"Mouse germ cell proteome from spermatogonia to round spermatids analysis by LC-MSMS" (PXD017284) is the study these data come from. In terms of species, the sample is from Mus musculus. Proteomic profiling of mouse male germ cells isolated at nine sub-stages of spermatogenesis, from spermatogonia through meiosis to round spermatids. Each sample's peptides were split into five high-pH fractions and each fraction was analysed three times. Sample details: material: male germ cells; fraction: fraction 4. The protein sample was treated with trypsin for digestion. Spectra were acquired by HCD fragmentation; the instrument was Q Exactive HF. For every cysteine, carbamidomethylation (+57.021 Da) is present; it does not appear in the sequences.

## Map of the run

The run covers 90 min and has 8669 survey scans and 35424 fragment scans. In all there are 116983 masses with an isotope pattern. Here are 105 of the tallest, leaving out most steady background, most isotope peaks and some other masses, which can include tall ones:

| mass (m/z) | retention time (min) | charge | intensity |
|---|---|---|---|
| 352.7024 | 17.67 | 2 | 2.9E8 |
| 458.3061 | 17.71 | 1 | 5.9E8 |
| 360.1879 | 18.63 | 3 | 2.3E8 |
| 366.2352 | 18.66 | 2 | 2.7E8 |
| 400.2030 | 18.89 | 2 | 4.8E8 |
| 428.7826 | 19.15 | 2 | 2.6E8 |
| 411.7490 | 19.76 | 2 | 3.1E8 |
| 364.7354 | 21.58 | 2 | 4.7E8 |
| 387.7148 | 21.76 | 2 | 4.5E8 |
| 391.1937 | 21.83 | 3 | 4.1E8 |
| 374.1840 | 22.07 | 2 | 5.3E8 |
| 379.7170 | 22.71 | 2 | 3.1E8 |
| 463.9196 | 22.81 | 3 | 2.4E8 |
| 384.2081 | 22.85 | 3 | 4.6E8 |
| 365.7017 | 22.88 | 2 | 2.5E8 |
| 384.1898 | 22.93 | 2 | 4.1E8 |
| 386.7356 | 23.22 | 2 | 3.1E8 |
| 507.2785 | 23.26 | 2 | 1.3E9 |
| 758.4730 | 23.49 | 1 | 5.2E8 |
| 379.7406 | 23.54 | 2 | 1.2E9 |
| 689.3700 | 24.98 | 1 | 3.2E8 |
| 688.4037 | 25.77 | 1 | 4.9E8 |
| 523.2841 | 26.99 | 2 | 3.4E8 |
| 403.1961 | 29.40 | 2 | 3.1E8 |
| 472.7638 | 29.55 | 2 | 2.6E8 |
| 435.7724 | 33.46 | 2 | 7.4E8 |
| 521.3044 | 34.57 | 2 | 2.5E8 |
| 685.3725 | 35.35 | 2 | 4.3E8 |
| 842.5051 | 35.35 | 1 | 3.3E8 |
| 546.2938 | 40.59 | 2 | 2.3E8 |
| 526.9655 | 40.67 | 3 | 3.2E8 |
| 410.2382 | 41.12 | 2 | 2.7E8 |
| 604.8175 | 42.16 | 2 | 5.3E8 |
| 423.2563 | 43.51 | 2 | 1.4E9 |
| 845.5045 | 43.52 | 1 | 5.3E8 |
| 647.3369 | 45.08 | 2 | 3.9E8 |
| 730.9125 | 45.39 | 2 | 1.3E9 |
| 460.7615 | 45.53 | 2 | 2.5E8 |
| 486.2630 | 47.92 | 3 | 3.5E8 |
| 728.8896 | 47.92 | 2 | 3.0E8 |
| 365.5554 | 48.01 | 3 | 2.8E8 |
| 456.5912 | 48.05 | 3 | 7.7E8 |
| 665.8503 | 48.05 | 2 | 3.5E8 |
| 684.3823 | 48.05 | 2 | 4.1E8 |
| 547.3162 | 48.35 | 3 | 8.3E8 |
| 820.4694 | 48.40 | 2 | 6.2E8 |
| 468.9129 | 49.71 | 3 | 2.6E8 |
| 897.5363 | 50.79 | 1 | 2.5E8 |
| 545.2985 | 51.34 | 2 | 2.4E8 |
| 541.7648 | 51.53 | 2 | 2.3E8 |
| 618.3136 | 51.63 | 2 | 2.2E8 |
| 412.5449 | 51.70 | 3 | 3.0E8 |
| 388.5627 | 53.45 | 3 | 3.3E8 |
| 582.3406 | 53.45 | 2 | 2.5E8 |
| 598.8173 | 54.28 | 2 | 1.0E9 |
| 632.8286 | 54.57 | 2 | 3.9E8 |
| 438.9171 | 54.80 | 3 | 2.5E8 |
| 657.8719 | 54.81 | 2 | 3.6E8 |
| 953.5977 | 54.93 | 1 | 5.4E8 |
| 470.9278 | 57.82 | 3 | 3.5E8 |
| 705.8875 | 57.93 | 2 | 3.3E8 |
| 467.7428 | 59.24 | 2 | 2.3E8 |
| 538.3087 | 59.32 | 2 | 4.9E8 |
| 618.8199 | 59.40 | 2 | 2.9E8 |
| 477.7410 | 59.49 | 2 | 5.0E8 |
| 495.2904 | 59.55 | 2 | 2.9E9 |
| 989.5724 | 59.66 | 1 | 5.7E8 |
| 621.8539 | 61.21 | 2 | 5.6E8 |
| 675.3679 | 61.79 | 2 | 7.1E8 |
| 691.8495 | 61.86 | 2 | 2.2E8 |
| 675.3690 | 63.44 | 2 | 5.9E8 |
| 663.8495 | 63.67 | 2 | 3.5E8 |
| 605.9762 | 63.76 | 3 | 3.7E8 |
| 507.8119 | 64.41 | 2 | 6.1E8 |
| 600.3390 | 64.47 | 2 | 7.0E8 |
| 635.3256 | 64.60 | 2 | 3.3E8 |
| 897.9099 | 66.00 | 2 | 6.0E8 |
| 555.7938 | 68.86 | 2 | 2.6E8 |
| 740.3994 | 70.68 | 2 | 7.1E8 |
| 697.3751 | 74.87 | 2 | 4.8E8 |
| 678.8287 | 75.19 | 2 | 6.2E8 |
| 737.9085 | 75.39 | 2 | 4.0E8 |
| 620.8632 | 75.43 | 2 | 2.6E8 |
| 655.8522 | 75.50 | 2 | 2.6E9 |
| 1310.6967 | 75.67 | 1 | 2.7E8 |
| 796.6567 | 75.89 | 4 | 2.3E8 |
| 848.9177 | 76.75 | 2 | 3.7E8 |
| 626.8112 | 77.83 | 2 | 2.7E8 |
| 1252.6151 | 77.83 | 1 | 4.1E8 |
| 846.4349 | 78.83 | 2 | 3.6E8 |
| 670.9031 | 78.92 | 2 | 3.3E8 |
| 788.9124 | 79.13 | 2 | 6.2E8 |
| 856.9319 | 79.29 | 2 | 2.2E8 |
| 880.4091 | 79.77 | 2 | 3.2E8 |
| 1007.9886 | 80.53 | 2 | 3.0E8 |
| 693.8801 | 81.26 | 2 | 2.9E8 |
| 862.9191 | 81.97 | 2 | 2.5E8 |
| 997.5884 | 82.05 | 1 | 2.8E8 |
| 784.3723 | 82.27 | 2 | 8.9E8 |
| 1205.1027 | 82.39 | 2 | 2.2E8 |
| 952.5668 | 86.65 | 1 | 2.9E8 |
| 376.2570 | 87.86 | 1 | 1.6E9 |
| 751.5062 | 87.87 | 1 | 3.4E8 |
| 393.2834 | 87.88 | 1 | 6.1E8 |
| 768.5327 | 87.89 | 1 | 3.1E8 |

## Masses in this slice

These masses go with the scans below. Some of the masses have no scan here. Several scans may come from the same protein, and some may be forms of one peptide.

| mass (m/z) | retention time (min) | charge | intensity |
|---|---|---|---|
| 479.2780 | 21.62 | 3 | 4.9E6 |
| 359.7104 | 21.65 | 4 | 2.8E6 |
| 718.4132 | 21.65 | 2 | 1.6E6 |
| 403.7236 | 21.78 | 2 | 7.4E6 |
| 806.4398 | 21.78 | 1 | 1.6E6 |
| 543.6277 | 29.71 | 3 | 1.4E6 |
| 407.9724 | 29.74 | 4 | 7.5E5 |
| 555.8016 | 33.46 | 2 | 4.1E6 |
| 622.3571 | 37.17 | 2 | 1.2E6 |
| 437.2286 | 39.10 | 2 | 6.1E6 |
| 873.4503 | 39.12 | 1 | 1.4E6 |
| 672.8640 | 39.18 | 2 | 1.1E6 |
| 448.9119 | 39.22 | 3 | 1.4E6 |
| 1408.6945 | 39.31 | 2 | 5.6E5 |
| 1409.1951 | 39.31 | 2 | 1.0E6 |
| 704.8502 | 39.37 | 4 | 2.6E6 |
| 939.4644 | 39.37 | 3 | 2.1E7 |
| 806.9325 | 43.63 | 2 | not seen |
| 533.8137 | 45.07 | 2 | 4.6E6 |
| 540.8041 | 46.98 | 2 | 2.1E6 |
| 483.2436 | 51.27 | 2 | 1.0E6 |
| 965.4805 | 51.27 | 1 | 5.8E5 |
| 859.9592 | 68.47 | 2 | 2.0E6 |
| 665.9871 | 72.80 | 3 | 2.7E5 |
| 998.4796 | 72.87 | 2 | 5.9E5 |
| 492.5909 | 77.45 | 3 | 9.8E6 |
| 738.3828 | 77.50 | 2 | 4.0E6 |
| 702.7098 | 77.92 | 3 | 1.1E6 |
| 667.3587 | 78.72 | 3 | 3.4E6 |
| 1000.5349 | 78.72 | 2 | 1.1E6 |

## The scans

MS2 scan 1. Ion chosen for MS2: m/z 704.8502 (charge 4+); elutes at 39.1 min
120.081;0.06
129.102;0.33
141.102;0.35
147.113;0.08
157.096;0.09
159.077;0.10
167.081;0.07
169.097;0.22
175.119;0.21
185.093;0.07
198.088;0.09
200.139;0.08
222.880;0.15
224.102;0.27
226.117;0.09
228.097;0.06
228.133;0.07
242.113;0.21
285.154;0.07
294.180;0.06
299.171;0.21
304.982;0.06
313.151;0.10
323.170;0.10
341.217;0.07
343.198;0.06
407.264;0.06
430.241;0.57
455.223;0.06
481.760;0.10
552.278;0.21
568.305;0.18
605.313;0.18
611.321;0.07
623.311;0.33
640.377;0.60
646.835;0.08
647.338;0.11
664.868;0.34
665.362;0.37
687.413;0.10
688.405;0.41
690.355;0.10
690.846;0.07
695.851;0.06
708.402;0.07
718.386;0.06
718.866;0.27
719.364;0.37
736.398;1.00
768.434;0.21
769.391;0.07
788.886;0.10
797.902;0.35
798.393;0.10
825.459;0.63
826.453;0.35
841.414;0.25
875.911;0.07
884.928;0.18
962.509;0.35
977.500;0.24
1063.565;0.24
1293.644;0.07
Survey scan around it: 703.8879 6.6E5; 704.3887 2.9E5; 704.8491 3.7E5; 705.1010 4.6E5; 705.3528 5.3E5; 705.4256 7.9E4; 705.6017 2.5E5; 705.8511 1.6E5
Labelled peaks: 141.10 is a(2) | 157.10 is internal-PS-CO | 159.08 is internal-AS | 167.08 is internal-PS-H2O | 169.10 is b(2) | 175.12 is y(1) | 185.09 is internal-PS | 224.10 is internal-PSG-H2O | 226.12 is internal-PQ | 242.11 is internal-PSG | 313.15 is internal-PSGA | 323.17 is internal-PPQ | 343.20 is internal-TQL | 430.24 is y(4) | 455.22 is internal-PQTQ | 481.76 is y(10) 2+ | 552.28 is internal-PPQTQ | 568.31 is internal-PQTQL | 611.32 is y(13) 2+ | 623.31 is b(6) | 640.38 is y(6) | 646.84 is y(14) 2+ | 647.34 is y(14) 2+ isotope | 665.36 is internal-PPQTQL | 690.36 is y(15) 2+ | 708.40 is a(7) | 718.39 is b(7)-H2O | 718.87 is y(16) 2+ | 719.36 is b(7)-NH3 | 736.40 is b(7) | 768.43 is y(8) | 769.39 is y(17) 2+ | 788.89 is y(18)-H2O 2+ | 797.90 is y(18) 2+ | 825.46 is y(9) | 841.41 is y(19) 2+ | 884.93 is y(20) 2+ | 962.51 is y(10) | 977.50 is b(10) | 1063.57 is y(11)
Proposed peptide: APPQTQLPSGASSGTGSASATHGGAPLPGTR - secure

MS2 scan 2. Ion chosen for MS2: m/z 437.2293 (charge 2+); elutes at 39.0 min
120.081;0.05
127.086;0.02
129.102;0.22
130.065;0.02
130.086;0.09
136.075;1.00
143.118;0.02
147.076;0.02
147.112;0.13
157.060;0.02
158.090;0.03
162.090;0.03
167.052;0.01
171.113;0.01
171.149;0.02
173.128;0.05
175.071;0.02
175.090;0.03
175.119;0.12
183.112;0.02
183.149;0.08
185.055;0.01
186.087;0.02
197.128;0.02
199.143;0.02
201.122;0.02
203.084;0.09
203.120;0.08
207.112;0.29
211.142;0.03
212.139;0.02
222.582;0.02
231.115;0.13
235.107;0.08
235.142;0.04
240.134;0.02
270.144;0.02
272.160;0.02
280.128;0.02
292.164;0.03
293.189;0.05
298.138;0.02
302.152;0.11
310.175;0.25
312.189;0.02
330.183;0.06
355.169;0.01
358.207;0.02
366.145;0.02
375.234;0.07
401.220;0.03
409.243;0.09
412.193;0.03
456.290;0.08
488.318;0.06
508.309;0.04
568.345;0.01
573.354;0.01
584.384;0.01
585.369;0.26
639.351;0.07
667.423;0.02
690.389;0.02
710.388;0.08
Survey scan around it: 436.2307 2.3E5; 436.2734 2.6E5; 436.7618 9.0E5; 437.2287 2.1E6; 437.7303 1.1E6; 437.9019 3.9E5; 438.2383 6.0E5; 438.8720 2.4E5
Labelled peaks: 129.10 is y(1)-H2O | 130.09 is y(1)-NH3 | 136.08 is imm. Y | 147.11 is y(1) | 171.15 is internal-VV-CO | 175.09 is internal-AM-CO | 199.14 is internal-VV | 203.08 is internal-AM | 203.12 is internal-MV-CO | 207.11 is a(2) | 231.12 is internal-MV | 235.11 is b(2) | 292.16 is y(2)-H2O | 302.15 is internal-AMV | 310.18 is y(2) | 330.18 is internal-MVV | 366.15 is b(3) | 401.22 is internal-AMVV | 409.24 is y(3) | 508.31 is y(4) | 639.35 is y(5) | 710.39 is y(6)
Proposed peptide: YAMVVYK - secure

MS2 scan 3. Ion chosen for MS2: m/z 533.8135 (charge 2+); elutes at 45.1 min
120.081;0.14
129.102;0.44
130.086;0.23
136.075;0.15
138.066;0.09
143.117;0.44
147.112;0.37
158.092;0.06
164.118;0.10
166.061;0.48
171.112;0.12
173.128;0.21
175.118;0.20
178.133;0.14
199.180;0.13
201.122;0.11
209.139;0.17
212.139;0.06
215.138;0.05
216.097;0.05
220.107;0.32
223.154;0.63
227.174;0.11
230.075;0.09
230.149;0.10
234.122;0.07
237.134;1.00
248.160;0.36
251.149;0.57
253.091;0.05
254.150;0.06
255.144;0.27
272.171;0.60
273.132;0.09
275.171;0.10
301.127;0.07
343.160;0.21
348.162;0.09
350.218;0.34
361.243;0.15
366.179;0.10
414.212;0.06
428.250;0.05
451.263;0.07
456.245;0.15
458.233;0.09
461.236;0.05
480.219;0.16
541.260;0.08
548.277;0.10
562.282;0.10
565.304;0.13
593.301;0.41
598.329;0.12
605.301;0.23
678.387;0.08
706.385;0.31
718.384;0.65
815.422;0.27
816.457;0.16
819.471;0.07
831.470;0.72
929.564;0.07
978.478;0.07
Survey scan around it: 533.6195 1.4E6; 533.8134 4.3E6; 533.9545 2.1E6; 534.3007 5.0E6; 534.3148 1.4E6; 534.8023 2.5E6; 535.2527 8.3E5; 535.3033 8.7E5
Labelled peaks: 129.10 is y(1)-H2O | 130.09 is y(1)-NH3 | 147.11 is y(1) | 223.15 is a(2) | 230.15 is y(2)-H2O | 248.16 is y(2) | 251.15 is b(2) | 343.16 is internal-LDN | 348.16 is b(3)-H2O | 361.24 is y(3) | 366.18 is b(3) | 456.25 is internal-LDNL | 480.22 is b(4) | 565.30 is a(5) | 593.30 is b(5) | 678.39 is a(6) | 706.39 is b(6) | 819.47 is b(7) | 929.56 is y(8)
Proposed peptide: HLDNLLLTK - secure

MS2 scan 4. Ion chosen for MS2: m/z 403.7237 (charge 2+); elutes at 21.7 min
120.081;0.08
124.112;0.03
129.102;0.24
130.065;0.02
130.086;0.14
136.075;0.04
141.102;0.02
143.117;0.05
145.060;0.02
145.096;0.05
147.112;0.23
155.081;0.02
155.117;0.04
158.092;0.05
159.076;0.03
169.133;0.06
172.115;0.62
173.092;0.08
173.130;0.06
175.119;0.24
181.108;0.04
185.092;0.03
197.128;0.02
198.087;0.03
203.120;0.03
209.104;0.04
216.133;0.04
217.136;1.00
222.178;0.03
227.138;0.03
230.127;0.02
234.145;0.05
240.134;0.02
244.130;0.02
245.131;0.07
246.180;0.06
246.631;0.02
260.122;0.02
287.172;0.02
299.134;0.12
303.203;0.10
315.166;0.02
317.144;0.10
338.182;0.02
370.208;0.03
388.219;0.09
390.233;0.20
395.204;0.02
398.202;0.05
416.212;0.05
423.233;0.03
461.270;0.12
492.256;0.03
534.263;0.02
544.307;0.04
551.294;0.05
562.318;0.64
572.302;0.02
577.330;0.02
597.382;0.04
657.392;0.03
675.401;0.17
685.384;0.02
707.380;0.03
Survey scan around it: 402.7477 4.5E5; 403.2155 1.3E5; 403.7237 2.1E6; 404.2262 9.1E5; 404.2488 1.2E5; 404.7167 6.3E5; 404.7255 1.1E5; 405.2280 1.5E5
Labelled peaks: 129.10 is y(1)-H2O | 130.09 is y(1)-NH3 | 145.06 is internal-SG | 145.10 is internal-TA-CO | 147.11 is y(1) | 155.08 is internal-TA-H2O | 159.08 is internal-AS | 173.09 is internal-TA | 217.14 is a(2) | 244.13 is internal-SGV | 245.13 is b(2) | 246.18 is y(2) | 260.12 is internal-TAS | 303.20 is y(3) | 315.17 is internal-ASGV | 317.14 is internal-TASG | 390.23 is y(4) | 461.27 is y(5) | 544.31 is y(6)-H2O | 562.32 is y(6) | 657.39 is y(7)-H2O | 675.40 is y(7)
Proposed peptide: MITASGVK - secure

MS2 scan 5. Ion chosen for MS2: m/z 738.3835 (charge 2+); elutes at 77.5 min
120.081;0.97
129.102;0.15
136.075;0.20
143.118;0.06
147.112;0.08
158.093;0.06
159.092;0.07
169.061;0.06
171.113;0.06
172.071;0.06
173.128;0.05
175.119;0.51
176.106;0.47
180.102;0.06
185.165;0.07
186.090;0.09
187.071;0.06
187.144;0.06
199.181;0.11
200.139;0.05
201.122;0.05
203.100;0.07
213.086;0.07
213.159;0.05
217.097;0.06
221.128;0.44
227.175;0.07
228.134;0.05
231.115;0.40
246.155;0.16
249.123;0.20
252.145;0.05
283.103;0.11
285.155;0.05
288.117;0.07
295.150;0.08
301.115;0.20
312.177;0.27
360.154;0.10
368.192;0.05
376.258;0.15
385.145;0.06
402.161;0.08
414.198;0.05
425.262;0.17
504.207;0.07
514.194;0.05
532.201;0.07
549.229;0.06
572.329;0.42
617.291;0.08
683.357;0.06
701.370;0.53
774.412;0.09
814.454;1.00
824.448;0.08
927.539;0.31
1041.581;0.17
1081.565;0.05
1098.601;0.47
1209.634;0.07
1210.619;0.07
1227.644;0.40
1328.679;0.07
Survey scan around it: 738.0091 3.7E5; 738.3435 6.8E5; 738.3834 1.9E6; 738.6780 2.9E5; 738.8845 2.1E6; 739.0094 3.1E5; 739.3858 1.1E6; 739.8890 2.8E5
Labelled peaks: 120.08 is imm. F | 158.09 is y(1)-NH3 | 169.06 is internal-EG-H2O | 172.07 is internal-GN | 175.12 is y(1) | 187.07 is internal-EG | 199.18 is internal-IL-CO | 200.14 is internal-NI-CO | 221.13 is a(2) | 227.18 is internal-IL | 228.13 is internal-NI | 231.12 is b(2)-H2O | 249.12 is b(2) | 283.10 is internal-EGN-H2O | 285.16 is internal-GNI | 288.12 is internal-TEG | 295.15 is y(2)-NH3 | 301.12 is internal-EGN | 312.18 is y(2) | 360.15 is b(3)-H2O | 402.16 is internal-TEGN | 414.20 is internal-EGNI | 425.26 is y(3) | 532.20 is b(5)-NH3 | 549.23 is b(5) | 572.33 is y(4) | 683.36 is y(5)-H2O | 701.37 is y(5) | 814.45 is y(6) | 927.54 is y(7) | 1041.58 is y(8) | 1098.60 is y(9) | 1209.63 is y(10)-H2O | 1210.62 is y(10)-NH3 | 1227.64 is y(10)
Proposed peptide: FTEGNILEFLHR - secure

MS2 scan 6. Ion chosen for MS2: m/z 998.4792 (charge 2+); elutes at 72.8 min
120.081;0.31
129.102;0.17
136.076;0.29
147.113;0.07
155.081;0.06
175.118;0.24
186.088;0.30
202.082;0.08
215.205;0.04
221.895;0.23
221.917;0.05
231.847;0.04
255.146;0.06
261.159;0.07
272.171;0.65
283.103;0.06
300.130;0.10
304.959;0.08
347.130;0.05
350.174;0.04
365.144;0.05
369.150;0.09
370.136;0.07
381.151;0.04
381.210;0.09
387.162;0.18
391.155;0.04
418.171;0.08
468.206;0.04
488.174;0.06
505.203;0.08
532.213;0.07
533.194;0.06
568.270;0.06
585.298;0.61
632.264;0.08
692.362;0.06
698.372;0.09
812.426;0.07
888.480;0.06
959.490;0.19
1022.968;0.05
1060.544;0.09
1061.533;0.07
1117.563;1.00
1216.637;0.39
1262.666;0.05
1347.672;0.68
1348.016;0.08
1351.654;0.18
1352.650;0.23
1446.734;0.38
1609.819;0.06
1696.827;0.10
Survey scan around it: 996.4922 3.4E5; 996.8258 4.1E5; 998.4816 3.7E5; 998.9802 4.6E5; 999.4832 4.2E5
Labelled peaks: 120.08 is imm. F | 136.08 is imm. Y | 175.12 is y(1) | 186.09 is b(2) | 202.08 is internal-NS | 255.15 is y(2)-NH3 | 272.17 is y(2) | 283.10 is b(3)-NH3 | 300.13 is b(3) | 365.14 is internal-NSY | 369.15 is b(4)-H2O | 370.14 is b(4)-NH3 | 387.16 is b(4) | 532.21 is b(5)-H2O | 533.19 is b(5)-NH3 | 568.27 is y(5)-NH3 | 585.30 is y(5) | 632.26 is b(6)-NH3 | 812.43 is y(7) | 959.49 is y(8) | 1060.54 is y(9) | 1117.56 is y(10) | 1216.64 is y(11) | 1347.67 is y(12) | 1446.73 is y(13) | 1609.82 is y(14) | 1696.83 is y(15)
Proposed peptide: NANSYVMVGTFNLPSEPR - secure

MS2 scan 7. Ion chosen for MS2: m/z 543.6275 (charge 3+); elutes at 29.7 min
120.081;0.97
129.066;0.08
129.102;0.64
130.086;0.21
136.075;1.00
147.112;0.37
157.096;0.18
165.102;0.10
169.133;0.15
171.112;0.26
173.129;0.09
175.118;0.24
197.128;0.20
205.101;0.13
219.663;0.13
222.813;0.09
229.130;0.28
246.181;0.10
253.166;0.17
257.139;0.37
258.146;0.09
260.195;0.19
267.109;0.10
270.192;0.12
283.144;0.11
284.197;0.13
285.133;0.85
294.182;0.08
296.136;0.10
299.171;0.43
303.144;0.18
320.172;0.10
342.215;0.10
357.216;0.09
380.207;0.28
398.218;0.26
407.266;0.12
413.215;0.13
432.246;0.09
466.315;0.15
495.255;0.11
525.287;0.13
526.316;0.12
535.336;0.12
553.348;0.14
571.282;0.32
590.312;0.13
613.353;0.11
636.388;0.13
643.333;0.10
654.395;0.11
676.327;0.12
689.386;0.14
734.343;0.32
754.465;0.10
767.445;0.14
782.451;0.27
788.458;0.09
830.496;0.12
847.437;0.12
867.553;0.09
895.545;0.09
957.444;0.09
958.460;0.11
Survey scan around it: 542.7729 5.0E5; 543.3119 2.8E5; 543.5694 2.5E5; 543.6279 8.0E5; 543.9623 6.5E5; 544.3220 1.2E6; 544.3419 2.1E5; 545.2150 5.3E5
Labelled peaks: 129.10 is y(1)-H2O | 130.09 is y(1)-NH3 | 136.08 is imm. Y | 147.11 is y(1) | 175.12 is b(3)-H2O 2+ | 253.17 is b(2)-NH3 | 258.15 is y(2)-H2O | 270.19 is b(2) | 296.14 is internal-SAH | 413.22 is y(3) | 466.32 is b(4) | 535.34 is b(5)-H2O | 553.35 is b(5) | 571.28 is y(5) | 636.39 is b(6)-H2O | 654.40 is b(6) | 734.34 is y(6) | 782.45 is b(7) | 847.44 is y(7) | 895.55 is b(8) | 958.46 is y(8)-NH3
Proposed peptide: LRPVSTQLYSAHEK - secure

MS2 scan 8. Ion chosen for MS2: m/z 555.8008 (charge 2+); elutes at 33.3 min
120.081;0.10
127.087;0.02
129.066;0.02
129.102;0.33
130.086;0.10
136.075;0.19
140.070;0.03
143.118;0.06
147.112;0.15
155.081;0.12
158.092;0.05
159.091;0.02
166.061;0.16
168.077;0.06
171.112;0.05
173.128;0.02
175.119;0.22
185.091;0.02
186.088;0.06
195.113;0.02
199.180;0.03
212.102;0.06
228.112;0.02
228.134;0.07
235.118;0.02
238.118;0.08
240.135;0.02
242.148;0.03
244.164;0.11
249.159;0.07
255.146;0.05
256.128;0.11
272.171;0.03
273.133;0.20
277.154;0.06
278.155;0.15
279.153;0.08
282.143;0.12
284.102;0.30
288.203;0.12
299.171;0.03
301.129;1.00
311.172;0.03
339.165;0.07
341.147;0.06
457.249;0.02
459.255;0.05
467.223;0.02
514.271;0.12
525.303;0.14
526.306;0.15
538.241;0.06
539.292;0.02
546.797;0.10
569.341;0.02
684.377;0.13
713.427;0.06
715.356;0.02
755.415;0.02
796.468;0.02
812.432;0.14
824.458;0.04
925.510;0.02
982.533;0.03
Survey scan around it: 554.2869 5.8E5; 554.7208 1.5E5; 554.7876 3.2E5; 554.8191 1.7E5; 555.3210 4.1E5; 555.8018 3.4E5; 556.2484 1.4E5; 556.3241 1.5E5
Labelled peaks: 158.09 is a(2) | 168.08 is b(2)-H2O | 175.12 is y(1) | 186.09 is b(2) | 212.10 is internal-GGP | 228.13 is internal-GLG | 242.15 is internal-LGA | 282.14 is b(3)-NH3 | 299.17 is b(3) | 339.17 is b(4)-NH3 | 457.25 is y(5) | 467.22 is b(6)-NH3 | 514.27 is y(6) | 546.80 is p-H2O 2+ | 684.38 is y(8) | 755.42 is y(9) | 812.43 is y(10) | 925.51 is y(11) | 982.53 is y(12)
Proposed peptide: QGLGAGLGGPGAR - secure

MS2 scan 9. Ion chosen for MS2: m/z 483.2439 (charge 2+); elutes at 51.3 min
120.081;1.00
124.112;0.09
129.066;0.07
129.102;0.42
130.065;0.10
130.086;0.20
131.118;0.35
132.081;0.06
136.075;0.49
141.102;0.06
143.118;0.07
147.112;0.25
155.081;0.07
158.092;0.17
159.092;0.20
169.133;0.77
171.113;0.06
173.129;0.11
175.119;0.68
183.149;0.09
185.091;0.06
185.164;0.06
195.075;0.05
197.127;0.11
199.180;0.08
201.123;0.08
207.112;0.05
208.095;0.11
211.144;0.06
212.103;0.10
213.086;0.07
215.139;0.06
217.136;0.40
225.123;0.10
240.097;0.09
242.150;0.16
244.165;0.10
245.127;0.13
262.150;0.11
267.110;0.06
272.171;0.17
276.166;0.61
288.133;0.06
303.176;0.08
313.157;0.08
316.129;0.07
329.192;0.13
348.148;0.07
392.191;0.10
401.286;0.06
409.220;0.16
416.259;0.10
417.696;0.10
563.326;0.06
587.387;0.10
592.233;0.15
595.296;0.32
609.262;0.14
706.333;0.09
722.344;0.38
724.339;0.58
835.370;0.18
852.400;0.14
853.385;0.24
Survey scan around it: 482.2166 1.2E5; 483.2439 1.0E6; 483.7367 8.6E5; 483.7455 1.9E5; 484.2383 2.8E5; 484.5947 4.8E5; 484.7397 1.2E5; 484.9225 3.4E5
Labelled peaks: 120.08 is imm. F | 158.09 is y(1)-NH3 | 159.09 is imm. W | 175.12 is y(1) | 225.12 is b(2)-NH3 | 242.15 is b(2) | 245.13 is y(2)-NH3 | 262.15 is y(2) | 392.19 is y(3)-NH3 | 409.22 is y(3) | 417.70 is y(6)-H2O 2+ | 595.30 is y(4) | 706.33 is y(5)-H2O | 724.34 is y(5) | 835.37 is y(6)-NH3 | 852.40 is y(6)
Proposed peptide: LQEWFSR - secure

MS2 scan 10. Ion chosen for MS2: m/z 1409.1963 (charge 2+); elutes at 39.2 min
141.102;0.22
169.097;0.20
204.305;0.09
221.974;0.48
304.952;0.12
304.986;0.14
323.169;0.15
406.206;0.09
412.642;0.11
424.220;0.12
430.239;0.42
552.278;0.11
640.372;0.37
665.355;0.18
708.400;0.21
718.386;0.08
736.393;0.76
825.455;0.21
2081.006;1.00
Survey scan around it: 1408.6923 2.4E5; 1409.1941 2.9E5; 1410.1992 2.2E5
Labelled peaks: 141.10 is a(2) | 169.10 is b(2) | 323.17 is internal-PPQ | 424.22 is internal-PPQT | 430.24 is y(4) | 552.28 is internal-PPQTQ | 640.37 is y(6) | 665.36 is internal-PPQTQL | 708.40 is a(7) | 718.39 is b(7)-H2O | 736.39 is b(7) | 825.46 is y(9) | 2081.01 is y(24)
Proposed peptide: APPQTQLPSGASSGTGSASATHGGAPLPGTR at M+1 - uncertain

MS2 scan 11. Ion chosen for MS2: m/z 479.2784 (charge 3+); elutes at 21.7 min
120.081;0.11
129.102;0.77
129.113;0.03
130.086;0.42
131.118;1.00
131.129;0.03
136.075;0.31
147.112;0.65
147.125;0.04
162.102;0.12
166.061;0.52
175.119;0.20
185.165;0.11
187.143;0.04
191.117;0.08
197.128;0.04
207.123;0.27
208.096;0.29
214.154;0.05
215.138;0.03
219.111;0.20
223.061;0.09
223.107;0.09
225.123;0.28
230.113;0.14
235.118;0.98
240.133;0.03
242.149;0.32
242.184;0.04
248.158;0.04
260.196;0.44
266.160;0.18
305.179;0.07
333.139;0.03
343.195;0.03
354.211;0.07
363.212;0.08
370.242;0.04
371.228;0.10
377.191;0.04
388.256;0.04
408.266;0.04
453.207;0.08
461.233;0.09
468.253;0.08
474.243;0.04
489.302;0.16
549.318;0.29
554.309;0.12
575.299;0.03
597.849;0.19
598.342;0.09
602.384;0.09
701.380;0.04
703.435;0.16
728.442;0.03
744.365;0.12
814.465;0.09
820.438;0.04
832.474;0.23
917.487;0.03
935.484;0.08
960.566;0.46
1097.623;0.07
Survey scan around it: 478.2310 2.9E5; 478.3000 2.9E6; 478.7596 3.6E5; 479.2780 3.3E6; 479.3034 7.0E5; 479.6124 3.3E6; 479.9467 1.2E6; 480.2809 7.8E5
Labelled peaks: 129.10 is y(1)-H2O | 130.09 is y(1)-NH3 | 147.11 is y(1) | 214.15 is a(2) | 225.12 is b(2)-NH3 | 242.15 is b(2) | 242.18 is y(2)-H2O | 260.20 is y(2) | 343.20 is internal-LTQ | 363.21 is internal-PHK | 370.24 is y(3)-H2O | 371.23 is y(3)-NH3 | 388.26 is y(3) | 489.30 is y(4) | 549.32 is y(9) 2+ | 597.85 is y(10) 2+ | 602.38 is y(5) | 703.44 is y(6) | 814.47 is y(7)-H2O | 832.47 is y(7) | 960.57 is y(8) | 1097.62 is y(9)
Proposed peptide: LQPHKETLTQIK - secure

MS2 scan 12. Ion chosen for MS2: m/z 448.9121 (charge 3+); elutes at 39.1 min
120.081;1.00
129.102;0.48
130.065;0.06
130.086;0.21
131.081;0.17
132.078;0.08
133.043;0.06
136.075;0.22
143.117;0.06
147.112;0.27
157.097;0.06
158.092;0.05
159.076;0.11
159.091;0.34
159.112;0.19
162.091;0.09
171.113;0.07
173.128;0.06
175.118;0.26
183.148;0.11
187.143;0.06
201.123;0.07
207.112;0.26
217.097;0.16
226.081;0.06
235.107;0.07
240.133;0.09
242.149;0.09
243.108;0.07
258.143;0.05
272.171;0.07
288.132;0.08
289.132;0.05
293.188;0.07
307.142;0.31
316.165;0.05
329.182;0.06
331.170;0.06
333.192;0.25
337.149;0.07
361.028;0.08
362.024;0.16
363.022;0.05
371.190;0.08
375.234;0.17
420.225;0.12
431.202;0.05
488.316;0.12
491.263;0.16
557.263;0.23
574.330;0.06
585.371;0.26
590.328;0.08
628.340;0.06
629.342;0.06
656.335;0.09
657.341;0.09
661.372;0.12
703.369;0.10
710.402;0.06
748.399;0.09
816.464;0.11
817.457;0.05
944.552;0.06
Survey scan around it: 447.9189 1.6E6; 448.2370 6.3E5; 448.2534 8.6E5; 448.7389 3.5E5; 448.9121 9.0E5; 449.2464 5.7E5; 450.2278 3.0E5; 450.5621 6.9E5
Labelled peaks: 129.10 is y(1)-H2O | 130.09 is y(1)-NH3 | 131.08 is a(2) | 147.11 is y(1) | 159.08 is b(2) | 159.09 is imm. W | 316.17 is y(2)-NH3 | 333.19 is y(2) | 371.19 is internal-IEQ | 574.33 is y(4) | 628.34 is y(10)-H2O 2+ | 703.37 is y(5) | 816.46 is y(6) | 944.55 is y(7)
Proposed peptide: ASNQKIEQIWK - secure

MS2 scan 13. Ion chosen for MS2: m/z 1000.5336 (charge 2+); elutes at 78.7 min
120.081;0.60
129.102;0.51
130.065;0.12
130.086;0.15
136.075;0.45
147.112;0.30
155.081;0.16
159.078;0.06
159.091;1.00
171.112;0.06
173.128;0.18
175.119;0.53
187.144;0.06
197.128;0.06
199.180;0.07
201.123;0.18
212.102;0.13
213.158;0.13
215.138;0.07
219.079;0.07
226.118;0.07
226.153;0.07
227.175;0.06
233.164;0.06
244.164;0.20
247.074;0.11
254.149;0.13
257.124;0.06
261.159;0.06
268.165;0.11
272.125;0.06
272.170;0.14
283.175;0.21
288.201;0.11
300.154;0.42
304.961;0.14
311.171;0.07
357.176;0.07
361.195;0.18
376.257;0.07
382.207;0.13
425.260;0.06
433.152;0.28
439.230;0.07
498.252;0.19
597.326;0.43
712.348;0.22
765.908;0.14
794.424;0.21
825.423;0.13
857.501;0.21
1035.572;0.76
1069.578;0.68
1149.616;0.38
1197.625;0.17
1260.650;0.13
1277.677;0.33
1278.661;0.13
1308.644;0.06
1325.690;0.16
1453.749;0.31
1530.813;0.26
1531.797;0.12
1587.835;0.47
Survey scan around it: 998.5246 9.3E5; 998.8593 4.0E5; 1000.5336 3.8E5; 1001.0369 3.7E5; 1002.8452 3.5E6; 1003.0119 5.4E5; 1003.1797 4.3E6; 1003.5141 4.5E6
Labelled peaks: 155.08 is internal-GP | 159.08 is a(2) | 159.09 is imm. W | 171.11 is internal-IG | 175.12 is y(1) | 199.18 is internal-LI-CO | 212.10 is internal-NP | 227.18 is internal-LI | 254.15 is internal-PGV | 268.17 is internal-IGP | 300.15 is b(3) | 311.17 is internal-GPGV | 361.20 is y(2) | 382.21 is internal-PGVQ | 439.23 is internal-VQNP | 498.25 is y(3) | 597.33 is y(4) | 712.35 is y(5) | 765.91 is y(13) 2+ | 794.42 is y(14) 2+ | 825.42 is y(6) | 1035.57 is y(8) | 1149.62 is y(9) | 1260.65 is y(10)-NH3 | 1277.68 is y(10) | 1530.81 is y(13) | 1587.84 is y(14)
Proposed peptide: ADLIGPGVQNPLLDVHWR - secure

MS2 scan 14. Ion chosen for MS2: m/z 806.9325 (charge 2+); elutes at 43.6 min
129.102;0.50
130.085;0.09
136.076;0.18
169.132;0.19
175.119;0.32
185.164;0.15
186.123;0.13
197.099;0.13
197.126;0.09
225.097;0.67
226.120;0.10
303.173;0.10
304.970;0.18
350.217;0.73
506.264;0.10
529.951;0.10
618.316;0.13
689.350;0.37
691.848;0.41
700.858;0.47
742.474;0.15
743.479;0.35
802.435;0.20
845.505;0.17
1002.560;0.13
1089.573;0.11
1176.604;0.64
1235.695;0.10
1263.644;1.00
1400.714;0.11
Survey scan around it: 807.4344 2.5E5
Labelled peaks: 175.12 is y(1) | 185.16 is a(2) | 225.10 is internal-HS | 303.17 is y(3) | 350.22 is b(3) | 506.26 is b(5)-H2O | 618.32 is y(6) | 689.35 is y(7) | 691.85 is y(14)-H2O 2+ | 700.86 is y(14) 2+ | 802.44 is y(8) | 1002.56 is y(10) | 1089.57 is y(11) | 1176.60 is y(12) | 1263.64 is y(13) | 1400.71 is y(14)
Proposed peptide: VIHSSSTVLASVEAGR - secure

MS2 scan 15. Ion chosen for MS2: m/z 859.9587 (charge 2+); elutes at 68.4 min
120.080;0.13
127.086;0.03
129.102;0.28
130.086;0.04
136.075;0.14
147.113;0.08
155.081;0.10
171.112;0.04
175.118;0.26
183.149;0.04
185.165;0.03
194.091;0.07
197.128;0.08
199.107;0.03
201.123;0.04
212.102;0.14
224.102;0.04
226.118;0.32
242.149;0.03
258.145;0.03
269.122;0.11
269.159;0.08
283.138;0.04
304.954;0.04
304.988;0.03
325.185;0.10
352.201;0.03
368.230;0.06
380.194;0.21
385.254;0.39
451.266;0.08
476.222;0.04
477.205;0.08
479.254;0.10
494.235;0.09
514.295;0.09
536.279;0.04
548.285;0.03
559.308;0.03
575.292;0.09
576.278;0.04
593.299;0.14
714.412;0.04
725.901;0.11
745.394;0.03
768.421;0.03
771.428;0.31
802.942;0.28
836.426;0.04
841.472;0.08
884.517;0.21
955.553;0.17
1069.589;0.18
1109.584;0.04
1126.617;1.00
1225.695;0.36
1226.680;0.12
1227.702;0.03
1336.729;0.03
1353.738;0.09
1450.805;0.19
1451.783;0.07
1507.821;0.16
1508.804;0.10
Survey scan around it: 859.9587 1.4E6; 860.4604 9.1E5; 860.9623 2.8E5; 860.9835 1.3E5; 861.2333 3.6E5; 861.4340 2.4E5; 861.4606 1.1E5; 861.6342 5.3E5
Labelled peaks: 127.09 is internal-GP-CO | 155.08 is internal-GP | 171.11 is internal-LG | 175.12 is y(1) | 194.09 is b(3)-H2O | 201.12 is internal-SL | 212.10 is b(3) | 226.12 is internal-PQ | 242.15 is internal-ALG | 258.15 is internal-LGS | 269.12 is b(4) | 283.14 is internal-GPQ | 325.19 is internal-PQV | 368.23 is y(3)-NH3 | 380.19 is internal-PGPQ | 385.25 is y(3) | 476.22 is b(6)-H2O | 477.21 is b(6)-NH3 | 494.24 is b(6) | 514.30 is y(4) | 536.28 is internal-PGPQVG | 575.29 is b(7)-H2O | 576.28 is b(7)-NH3 | 593.30 is b(7) | 714.41 is y(6) | 725.90 is y(14) 2+ | 771.43 is y(7) | 802.94 is y(16) 2+ | 884.52 is y(8) | 955.55 is y(9) | 1069.59 is y(10) | 1109.58 is y(11)-NH3 | 1126.62 is y(11) | 1225.70 is y(12) | 1336.73 is y(13)-NH3 | 1353.74 is y(13) | 1450.81 is y(14) | 1507.82 is y(15)
Proposed peptide: GGPGPQVGNALGSLEPLR - secure

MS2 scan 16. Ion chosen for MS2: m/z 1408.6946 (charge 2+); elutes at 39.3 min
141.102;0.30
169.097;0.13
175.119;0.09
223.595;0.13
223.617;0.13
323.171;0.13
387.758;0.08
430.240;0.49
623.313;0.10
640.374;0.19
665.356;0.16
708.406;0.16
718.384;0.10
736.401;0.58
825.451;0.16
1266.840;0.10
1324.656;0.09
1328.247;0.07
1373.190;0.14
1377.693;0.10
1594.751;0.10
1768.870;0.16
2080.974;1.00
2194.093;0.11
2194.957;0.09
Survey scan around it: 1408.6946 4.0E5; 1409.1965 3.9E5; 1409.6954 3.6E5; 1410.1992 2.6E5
The same neutral mass as scan 1, at another charge and at about the same time. Shared peaks include scan 1's b(2), b(6), b(7), y(1), y(4), y(6) and y(9).
Labelled peaks: 141.10 is a(2) | 169.10 is b(2) | 175.12 is y(1) | 323.17 is internal-PPQ | 430.24 is y(4) | 623.31 is b(6) | 640.37 is y(6) | 665.36 is internal-PPQTQL | 708.41 is a(7) | 718.38 is b(7)-H2O | 736.40 is b(7) | 825.45 is y(9) | 1324.66 is y(29) 2+ | 1373.19 is y(30) 2+ | 1768.87 is y(20) | 2080.97 is y(24) | 2194.09 is y(25)
Proposed peptide: APPQTQLPSGASSGTGSASATHGGAPLPGTR - probable

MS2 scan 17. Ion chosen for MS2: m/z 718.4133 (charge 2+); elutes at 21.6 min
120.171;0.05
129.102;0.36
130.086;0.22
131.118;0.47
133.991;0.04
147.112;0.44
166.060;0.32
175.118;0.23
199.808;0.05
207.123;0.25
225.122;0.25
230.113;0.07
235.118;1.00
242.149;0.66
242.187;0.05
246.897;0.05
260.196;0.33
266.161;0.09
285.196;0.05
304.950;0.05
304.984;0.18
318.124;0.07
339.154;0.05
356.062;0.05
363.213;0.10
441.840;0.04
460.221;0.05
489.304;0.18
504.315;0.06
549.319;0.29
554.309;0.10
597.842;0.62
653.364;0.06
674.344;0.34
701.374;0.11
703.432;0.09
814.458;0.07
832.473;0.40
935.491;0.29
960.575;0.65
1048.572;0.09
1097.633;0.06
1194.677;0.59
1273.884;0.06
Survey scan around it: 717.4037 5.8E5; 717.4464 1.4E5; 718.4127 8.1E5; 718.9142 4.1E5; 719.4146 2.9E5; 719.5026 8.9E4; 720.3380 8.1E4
Same neutral mass as scan 11, at another charge and at about the same time. Shared peaks include scan 11's y(2), y(4), y(6), y(7), y(8), y(9), y(9) 2+ and y(10) 2+.
Labelled peaks: 129.10 is y(1)-H2O | 130.09 is y(1)-NH3 | 147.11 is y(1) | 207.12 is internal-PH-CO | 225.12 is b(2)-NH3 | 230.11 is internal-TQ | 235.12 is internal-PH | 242.15 is b(2) | 242.19 is y(2)-H2O | 260.20 is y(2) | 266.16 is internal-HK | 363.21 is internal-PHK | 489.30 is y(4) | 549.32 is y(9) 2+ | 597.84 is y(10) 2+ | 653.36 is y(11)-NH3 2+ | 703.43 is y(6) | 814.46 is y(7)-H2O | 832.47 is y(7) | 960.58 is y(8) | 1048.57 is b(9) | 1097.63 is y(9) | 1194.68 is y(10)
Proposed peptide: LQPHKETLTQIK - secure

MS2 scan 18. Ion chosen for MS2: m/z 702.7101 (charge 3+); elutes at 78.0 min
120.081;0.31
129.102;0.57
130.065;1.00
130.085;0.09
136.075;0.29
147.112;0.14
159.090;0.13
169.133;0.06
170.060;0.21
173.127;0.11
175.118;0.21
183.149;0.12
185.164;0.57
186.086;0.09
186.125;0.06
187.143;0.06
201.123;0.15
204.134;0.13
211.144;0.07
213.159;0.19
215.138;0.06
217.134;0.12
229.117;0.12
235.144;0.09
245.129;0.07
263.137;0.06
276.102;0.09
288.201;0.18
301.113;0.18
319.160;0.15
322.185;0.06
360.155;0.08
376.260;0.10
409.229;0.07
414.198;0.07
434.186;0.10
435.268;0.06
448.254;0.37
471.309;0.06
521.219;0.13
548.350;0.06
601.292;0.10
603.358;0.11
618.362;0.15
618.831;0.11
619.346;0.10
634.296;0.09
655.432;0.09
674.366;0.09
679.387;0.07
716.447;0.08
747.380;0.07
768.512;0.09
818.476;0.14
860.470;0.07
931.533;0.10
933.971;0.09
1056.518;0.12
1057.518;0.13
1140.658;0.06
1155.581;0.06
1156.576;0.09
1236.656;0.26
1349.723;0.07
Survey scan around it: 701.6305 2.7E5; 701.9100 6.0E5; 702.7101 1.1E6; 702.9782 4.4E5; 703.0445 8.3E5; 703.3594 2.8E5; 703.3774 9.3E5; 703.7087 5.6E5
Labelled peaks: 129.10 is y(1)-H2O | 130.09 is y(1)-NH3 | 147.11 is y(1) | 185.16 is a(2) | 213.16 is b(2) | 301.11 is internal-GQD | 319.16 is y(3) | 322.19 is internal-HAL | 360.16 is internal-DLM | 414.20 is internal-GQDL | 434.19 is y(4) | 435.27 is internal-HALL | 521.22 is y(5) | 603.36 is internal-PAHALL | 618.83 is y(12) 2+ | 634.30 is y(6) | 747.38 is y(7) | 860.47 is y(8) | 1236.66 is y(12)
Proposed peptide: IVGQDLMLPAHALLLSN[Deamidated]GDK - secure

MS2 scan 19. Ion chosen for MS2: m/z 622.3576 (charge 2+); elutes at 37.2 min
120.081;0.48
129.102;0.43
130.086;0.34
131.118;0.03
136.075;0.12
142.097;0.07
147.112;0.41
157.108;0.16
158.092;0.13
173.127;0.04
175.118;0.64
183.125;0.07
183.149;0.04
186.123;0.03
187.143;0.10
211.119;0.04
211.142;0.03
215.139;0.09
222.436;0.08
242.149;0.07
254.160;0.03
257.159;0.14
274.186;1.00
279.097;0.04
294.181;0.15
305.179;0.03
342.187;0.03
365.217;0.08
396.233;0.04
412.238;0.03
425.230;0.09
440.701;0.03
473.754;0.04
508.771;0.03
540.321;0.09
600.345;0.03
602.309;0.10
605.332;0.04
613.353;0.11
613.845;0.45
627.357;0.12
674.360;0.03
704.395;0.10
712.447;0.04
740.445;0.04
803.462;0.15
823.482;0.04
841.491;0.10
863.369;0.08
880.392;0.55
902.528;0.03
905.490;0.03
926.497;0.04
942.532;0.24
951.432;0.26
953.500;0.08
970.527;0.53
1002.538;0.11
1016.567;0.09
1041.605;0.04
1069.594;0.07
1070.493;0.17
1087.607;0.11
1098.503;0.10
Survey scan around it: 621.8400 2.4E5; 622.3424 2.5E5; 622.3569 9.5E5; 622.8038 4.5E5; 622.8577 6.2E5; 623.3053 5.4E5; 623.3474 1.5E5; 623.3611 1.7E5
Labelled peaks: 157.11 is y(1)-H2O | 158.09 is y(1)-NH3 | 175.12 is y(1) | 187.14 is internal-LT-CO | 211.12 is b(2)-NH3 | 215.14 is internal-LT | 257.16 is y(2)-NH3 | 274.19 is y(2) | 305.18 is b(6)-H2O 2+ | 342.19 is b(3) | 412.24 is b(8)-H2O 2+ | 540.32 is b(5) | 613.35 is p-H2O 2+ | 613.85 is p-NH3 2+ | 627.36 is b(6) | 704.40 is y(6) | 712.45 is a(7) | 740.45 is b(7) | 803.46 is y(7) | 823.48 is b(8)-H2O | 841.49 is b(8) | 902.53 is y(8) | 942.53 is a(9) | 953.50 is b(9)-NH3 | 970.53 is b(9) | 1016.57 is y(9) | 1041.61 is a(10) | 1069.59 is b(10) | 1087.61 is y(10)
Proposed peptide: RANVVSLTEVR - secure

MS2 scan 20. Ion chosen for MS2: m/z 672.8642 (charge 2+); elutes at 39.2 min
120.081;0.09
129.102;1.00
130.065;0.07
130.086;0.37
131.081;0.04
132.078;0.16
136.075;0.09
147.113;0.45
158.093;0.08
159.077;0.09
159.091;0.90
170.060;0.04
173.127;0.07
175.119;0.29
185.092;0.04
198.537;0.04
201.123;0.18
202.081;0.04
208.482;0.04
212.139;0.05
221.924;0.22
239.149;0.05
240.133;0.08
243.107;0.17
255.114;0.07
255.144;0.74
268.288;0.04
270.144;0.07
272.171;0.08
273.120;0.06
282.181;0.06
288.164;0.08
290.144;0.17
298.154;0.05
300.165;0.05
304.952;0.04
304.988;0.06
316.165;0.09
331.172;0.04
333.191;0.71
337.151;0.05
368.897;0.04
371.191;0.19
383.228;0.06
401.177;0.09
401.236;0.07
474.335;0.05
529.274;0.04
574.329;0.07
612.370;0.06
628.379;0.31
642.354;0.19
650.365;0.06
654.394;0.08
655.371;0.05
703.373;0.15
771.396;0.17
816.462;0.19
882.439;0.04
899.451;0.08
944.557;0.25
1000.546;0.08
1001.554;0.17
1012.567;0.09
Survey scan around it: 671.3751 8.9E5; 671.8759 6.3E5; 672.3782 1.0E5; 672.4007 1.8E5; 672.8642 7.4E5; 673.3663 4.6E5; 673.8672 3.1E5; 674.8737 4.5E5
The same neutral mass as scan 12, at another charge and at about the same time. Recurring here: that scan's b(2), y(1), y(2), y(4), y(5), y(6) and y(7).
Labelled peaks: 129.10 is y(1)-H2O | 130.09 is y(1)-NH3 | 131.08 is a(2) | 147.11 is y(1) | 159.08 is b(2) | 159.09 is imm. W | 202.08 is internal-SN | 243.11 is internal-NQ | 255.11 is b(3)-H2O | 273.12 is b(3) | 316.17 is y(2)-NH3 | 333.19 is y(2) | 371.19 is internal-IEQ | 401.18 is b(4) | 529.27 is b(5) | 574.33 is y(4) | 642.35 is b(6) | 703.37 is y(5) | 771.40 is b(7) | 816.46 is y(6) | 882.44 is b(8)-NH3 | 899.45 is b(8) | 944.56 is y(7)
Proposed peptide: ASNQKIEQIWK - secure

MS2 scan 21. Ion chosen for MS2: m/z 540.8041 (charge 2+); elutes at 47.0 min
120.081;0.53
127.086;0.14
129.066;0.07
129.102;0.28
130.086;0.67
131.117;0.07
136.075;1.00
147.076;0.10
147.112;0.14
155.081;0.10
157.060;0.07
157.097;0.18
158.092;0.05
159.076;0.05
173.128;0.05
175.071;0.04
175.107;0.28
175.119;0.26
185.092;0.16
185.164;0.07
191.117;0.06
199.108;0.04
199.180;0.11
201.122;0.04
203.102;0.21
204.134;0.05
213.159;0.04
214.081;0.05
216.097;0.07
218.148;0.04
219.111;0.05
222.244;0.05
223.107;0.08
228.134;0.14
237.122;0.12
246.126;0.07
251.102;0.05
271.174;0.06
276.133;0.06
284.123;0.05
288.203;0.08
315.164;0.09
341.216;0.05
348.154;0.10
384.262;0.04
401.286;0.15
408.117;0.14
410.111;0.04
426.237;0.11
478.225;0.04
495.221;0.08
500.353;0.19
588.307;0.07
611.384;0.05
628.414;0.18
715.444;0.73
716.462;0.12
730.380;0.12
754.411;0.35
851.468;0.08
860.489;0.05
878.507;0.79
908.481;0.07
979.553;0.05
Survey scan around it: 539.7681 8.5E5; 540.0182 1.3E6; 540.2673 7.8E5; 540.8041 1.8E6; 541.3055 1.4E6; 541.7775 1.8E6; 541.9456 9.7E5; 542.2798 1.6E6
Labelled peaks: 136.08 is imm. Y | 158.09 is y(1)-NH3 | 175.11 is a(2) | 175.12 is y(1) | 185.09 is b(2)-H2O | 185.16 is internal-VL-CO | 203.10 is b(2) | 213.16 is internal-VL | 216.10 is internal-SQ | 223.11 is internal-YS-CO | 228.13 is internal-QV | 251.10 is internal-YS | 271.17 is y(2)-NH3 | 288.20 is y(2) | 315.16 is internal-SQV | 341.22 is internal-QVL | 348.15 is b(3)-H2O | 384.26 is y(3)-NH3 | 401.29 is y(3) | 478.23 is internal-YSQV | 500.35 is y(4) | 611.38 is y(5)-NH3 | 628.41 is y(5) | 715.44 is y(6) | 860.49 is y(7)-H2O | 878.51 is y(7) | 979.55 is y(8)
Proposed peptide: TTYSQVLLR - secure

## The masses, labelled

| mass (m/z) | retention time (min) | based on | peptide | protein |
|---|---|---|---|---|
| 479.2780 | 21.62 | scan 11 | LQPHKETLTQIK | Dnttip2 |
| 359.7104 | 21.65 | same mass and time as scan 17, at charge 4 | LQPHKETLTQIK | Dnttip2 |
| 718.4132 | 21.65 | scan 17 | LQPHKETLTQIK | Dnttip2 |
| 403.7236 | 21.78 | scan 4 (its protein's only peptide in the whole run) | MITASGVK | Orc6 (rests on one peptide) |
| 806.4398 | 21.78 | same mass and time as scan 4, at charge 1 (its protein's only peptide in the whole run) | MITASGVK | Orc6 (rests on one peptide) |
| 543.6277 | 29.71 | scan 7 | LRPVSTQLYSAHEK | Chtf18 |
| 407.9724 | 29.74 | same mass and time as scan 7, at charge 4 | LRPVSTQLYSAHEK | Chtf18 |
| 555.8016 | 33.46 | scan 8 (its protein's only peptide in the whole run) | QGLGAGLGGPGAR | Dcaf10 (rests on one peptide) |
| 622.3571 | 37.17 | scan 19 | RANVVSLTEVR | Dnttip2 |
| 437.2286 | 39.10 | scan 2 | YAMVVYK | Ncapg |
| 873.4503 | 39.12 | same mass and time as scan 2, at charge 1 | YAMVVYK | Ncapg |
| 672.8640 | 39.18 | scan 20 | ASNQKIEQIWK | Sycp3 |
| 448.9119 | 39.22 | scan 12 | ASNQKIEQIWK | Sycp3 |
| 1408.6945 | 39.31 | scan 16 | APPQTQLPSGASSGTGSASATHGGAPLPGTR | Bag6 |
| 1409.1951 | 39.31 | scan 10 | APPQTQLPSGASSGTGSASATHGGAPLPGTR at M+1 (uncertain) | Bag6, if the peptide is right |
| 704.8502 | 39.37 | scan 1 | APPQTQLPSGASSGTGSASATHGGAPLPGTR | Bag6 |
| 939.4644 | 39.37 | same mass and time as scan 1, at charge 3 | APPQTQLPSGASSGTGSASATHGGAPLPGTR | Bag6 |
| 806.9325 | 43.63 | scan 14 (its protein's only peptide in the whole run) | VIHSSSTVLASVEAGR | Sp3 (rests on one peptide) |
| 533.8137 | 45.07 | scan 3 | HLDNLLLTK | Pik3c3 |
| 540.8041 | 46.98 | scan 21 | TTYSQVLLR | Haus4 |
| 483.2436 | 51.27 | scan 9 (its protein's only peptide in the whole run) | LQEWFSR | Kif27 (rests on one peptide) |
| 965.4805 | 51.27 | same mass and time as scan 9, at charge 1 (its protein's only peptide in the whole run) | LQEWFSR | Kif27 (rests on one peptide) |
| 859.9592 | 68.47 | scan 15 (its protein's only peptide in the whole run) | GGPGPQVGNALGSLEPLR | Actr5 (rests on one peptide) |
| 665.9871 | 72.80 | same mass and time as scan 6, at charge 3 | NANSYVMVGTFNLPSEPR | a variant or close relative of Bag6 |
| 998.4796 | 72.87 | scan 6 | NANSYVMVGTFNLPSEPR | a variant or close relative of Bag6 |
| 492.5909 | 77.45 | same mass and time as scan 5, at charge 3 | FTEGNILEFLHR | Ncapg |
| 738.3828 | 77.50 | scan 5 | FTEGNILEFLHR | Ncapg |
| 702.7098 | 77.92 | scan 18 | IVGQDLMLPAHALLLSN[Deamidated]GDK | Chtf18 |
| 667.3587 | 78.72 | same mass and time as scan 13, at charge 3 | ADLIGPGVQNPLLDVHWR | Chtf18 |
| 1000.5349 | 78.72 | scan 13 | ADLIGPGVQNPLLDVHWR | Chtf18 |

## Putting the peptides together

- Scans 1, 6 and 16: 2 peptides of Large proline-rich protein BAG6 (Bag6, Q9Z1R2) or of its close relatives. Scan 10 may belong here too.
- Scans 2 and 5: 2 peptides of Non-SMC condensin I complex, subunit G (Ncapg, E9PWG6). These scans cover residues 54-60 and 276-287 of its 1004 residues.
- Scans 7, 13 and 18: 3 peptides of Chromosome transmission fidelity protein 18 homolog (Chtf18, Q8BIW9). These scans cover residues 190-207, 597-616 and 767-780 of its 969 residues.
- Scans 11, 17 and 19: 2 peptides of Deoxynucleotidyltransferase terminal-interacting protein 2 (Dnttip2, Q8R2M2). These scans cover residues 284-294 and 587-598 of its 758 residues.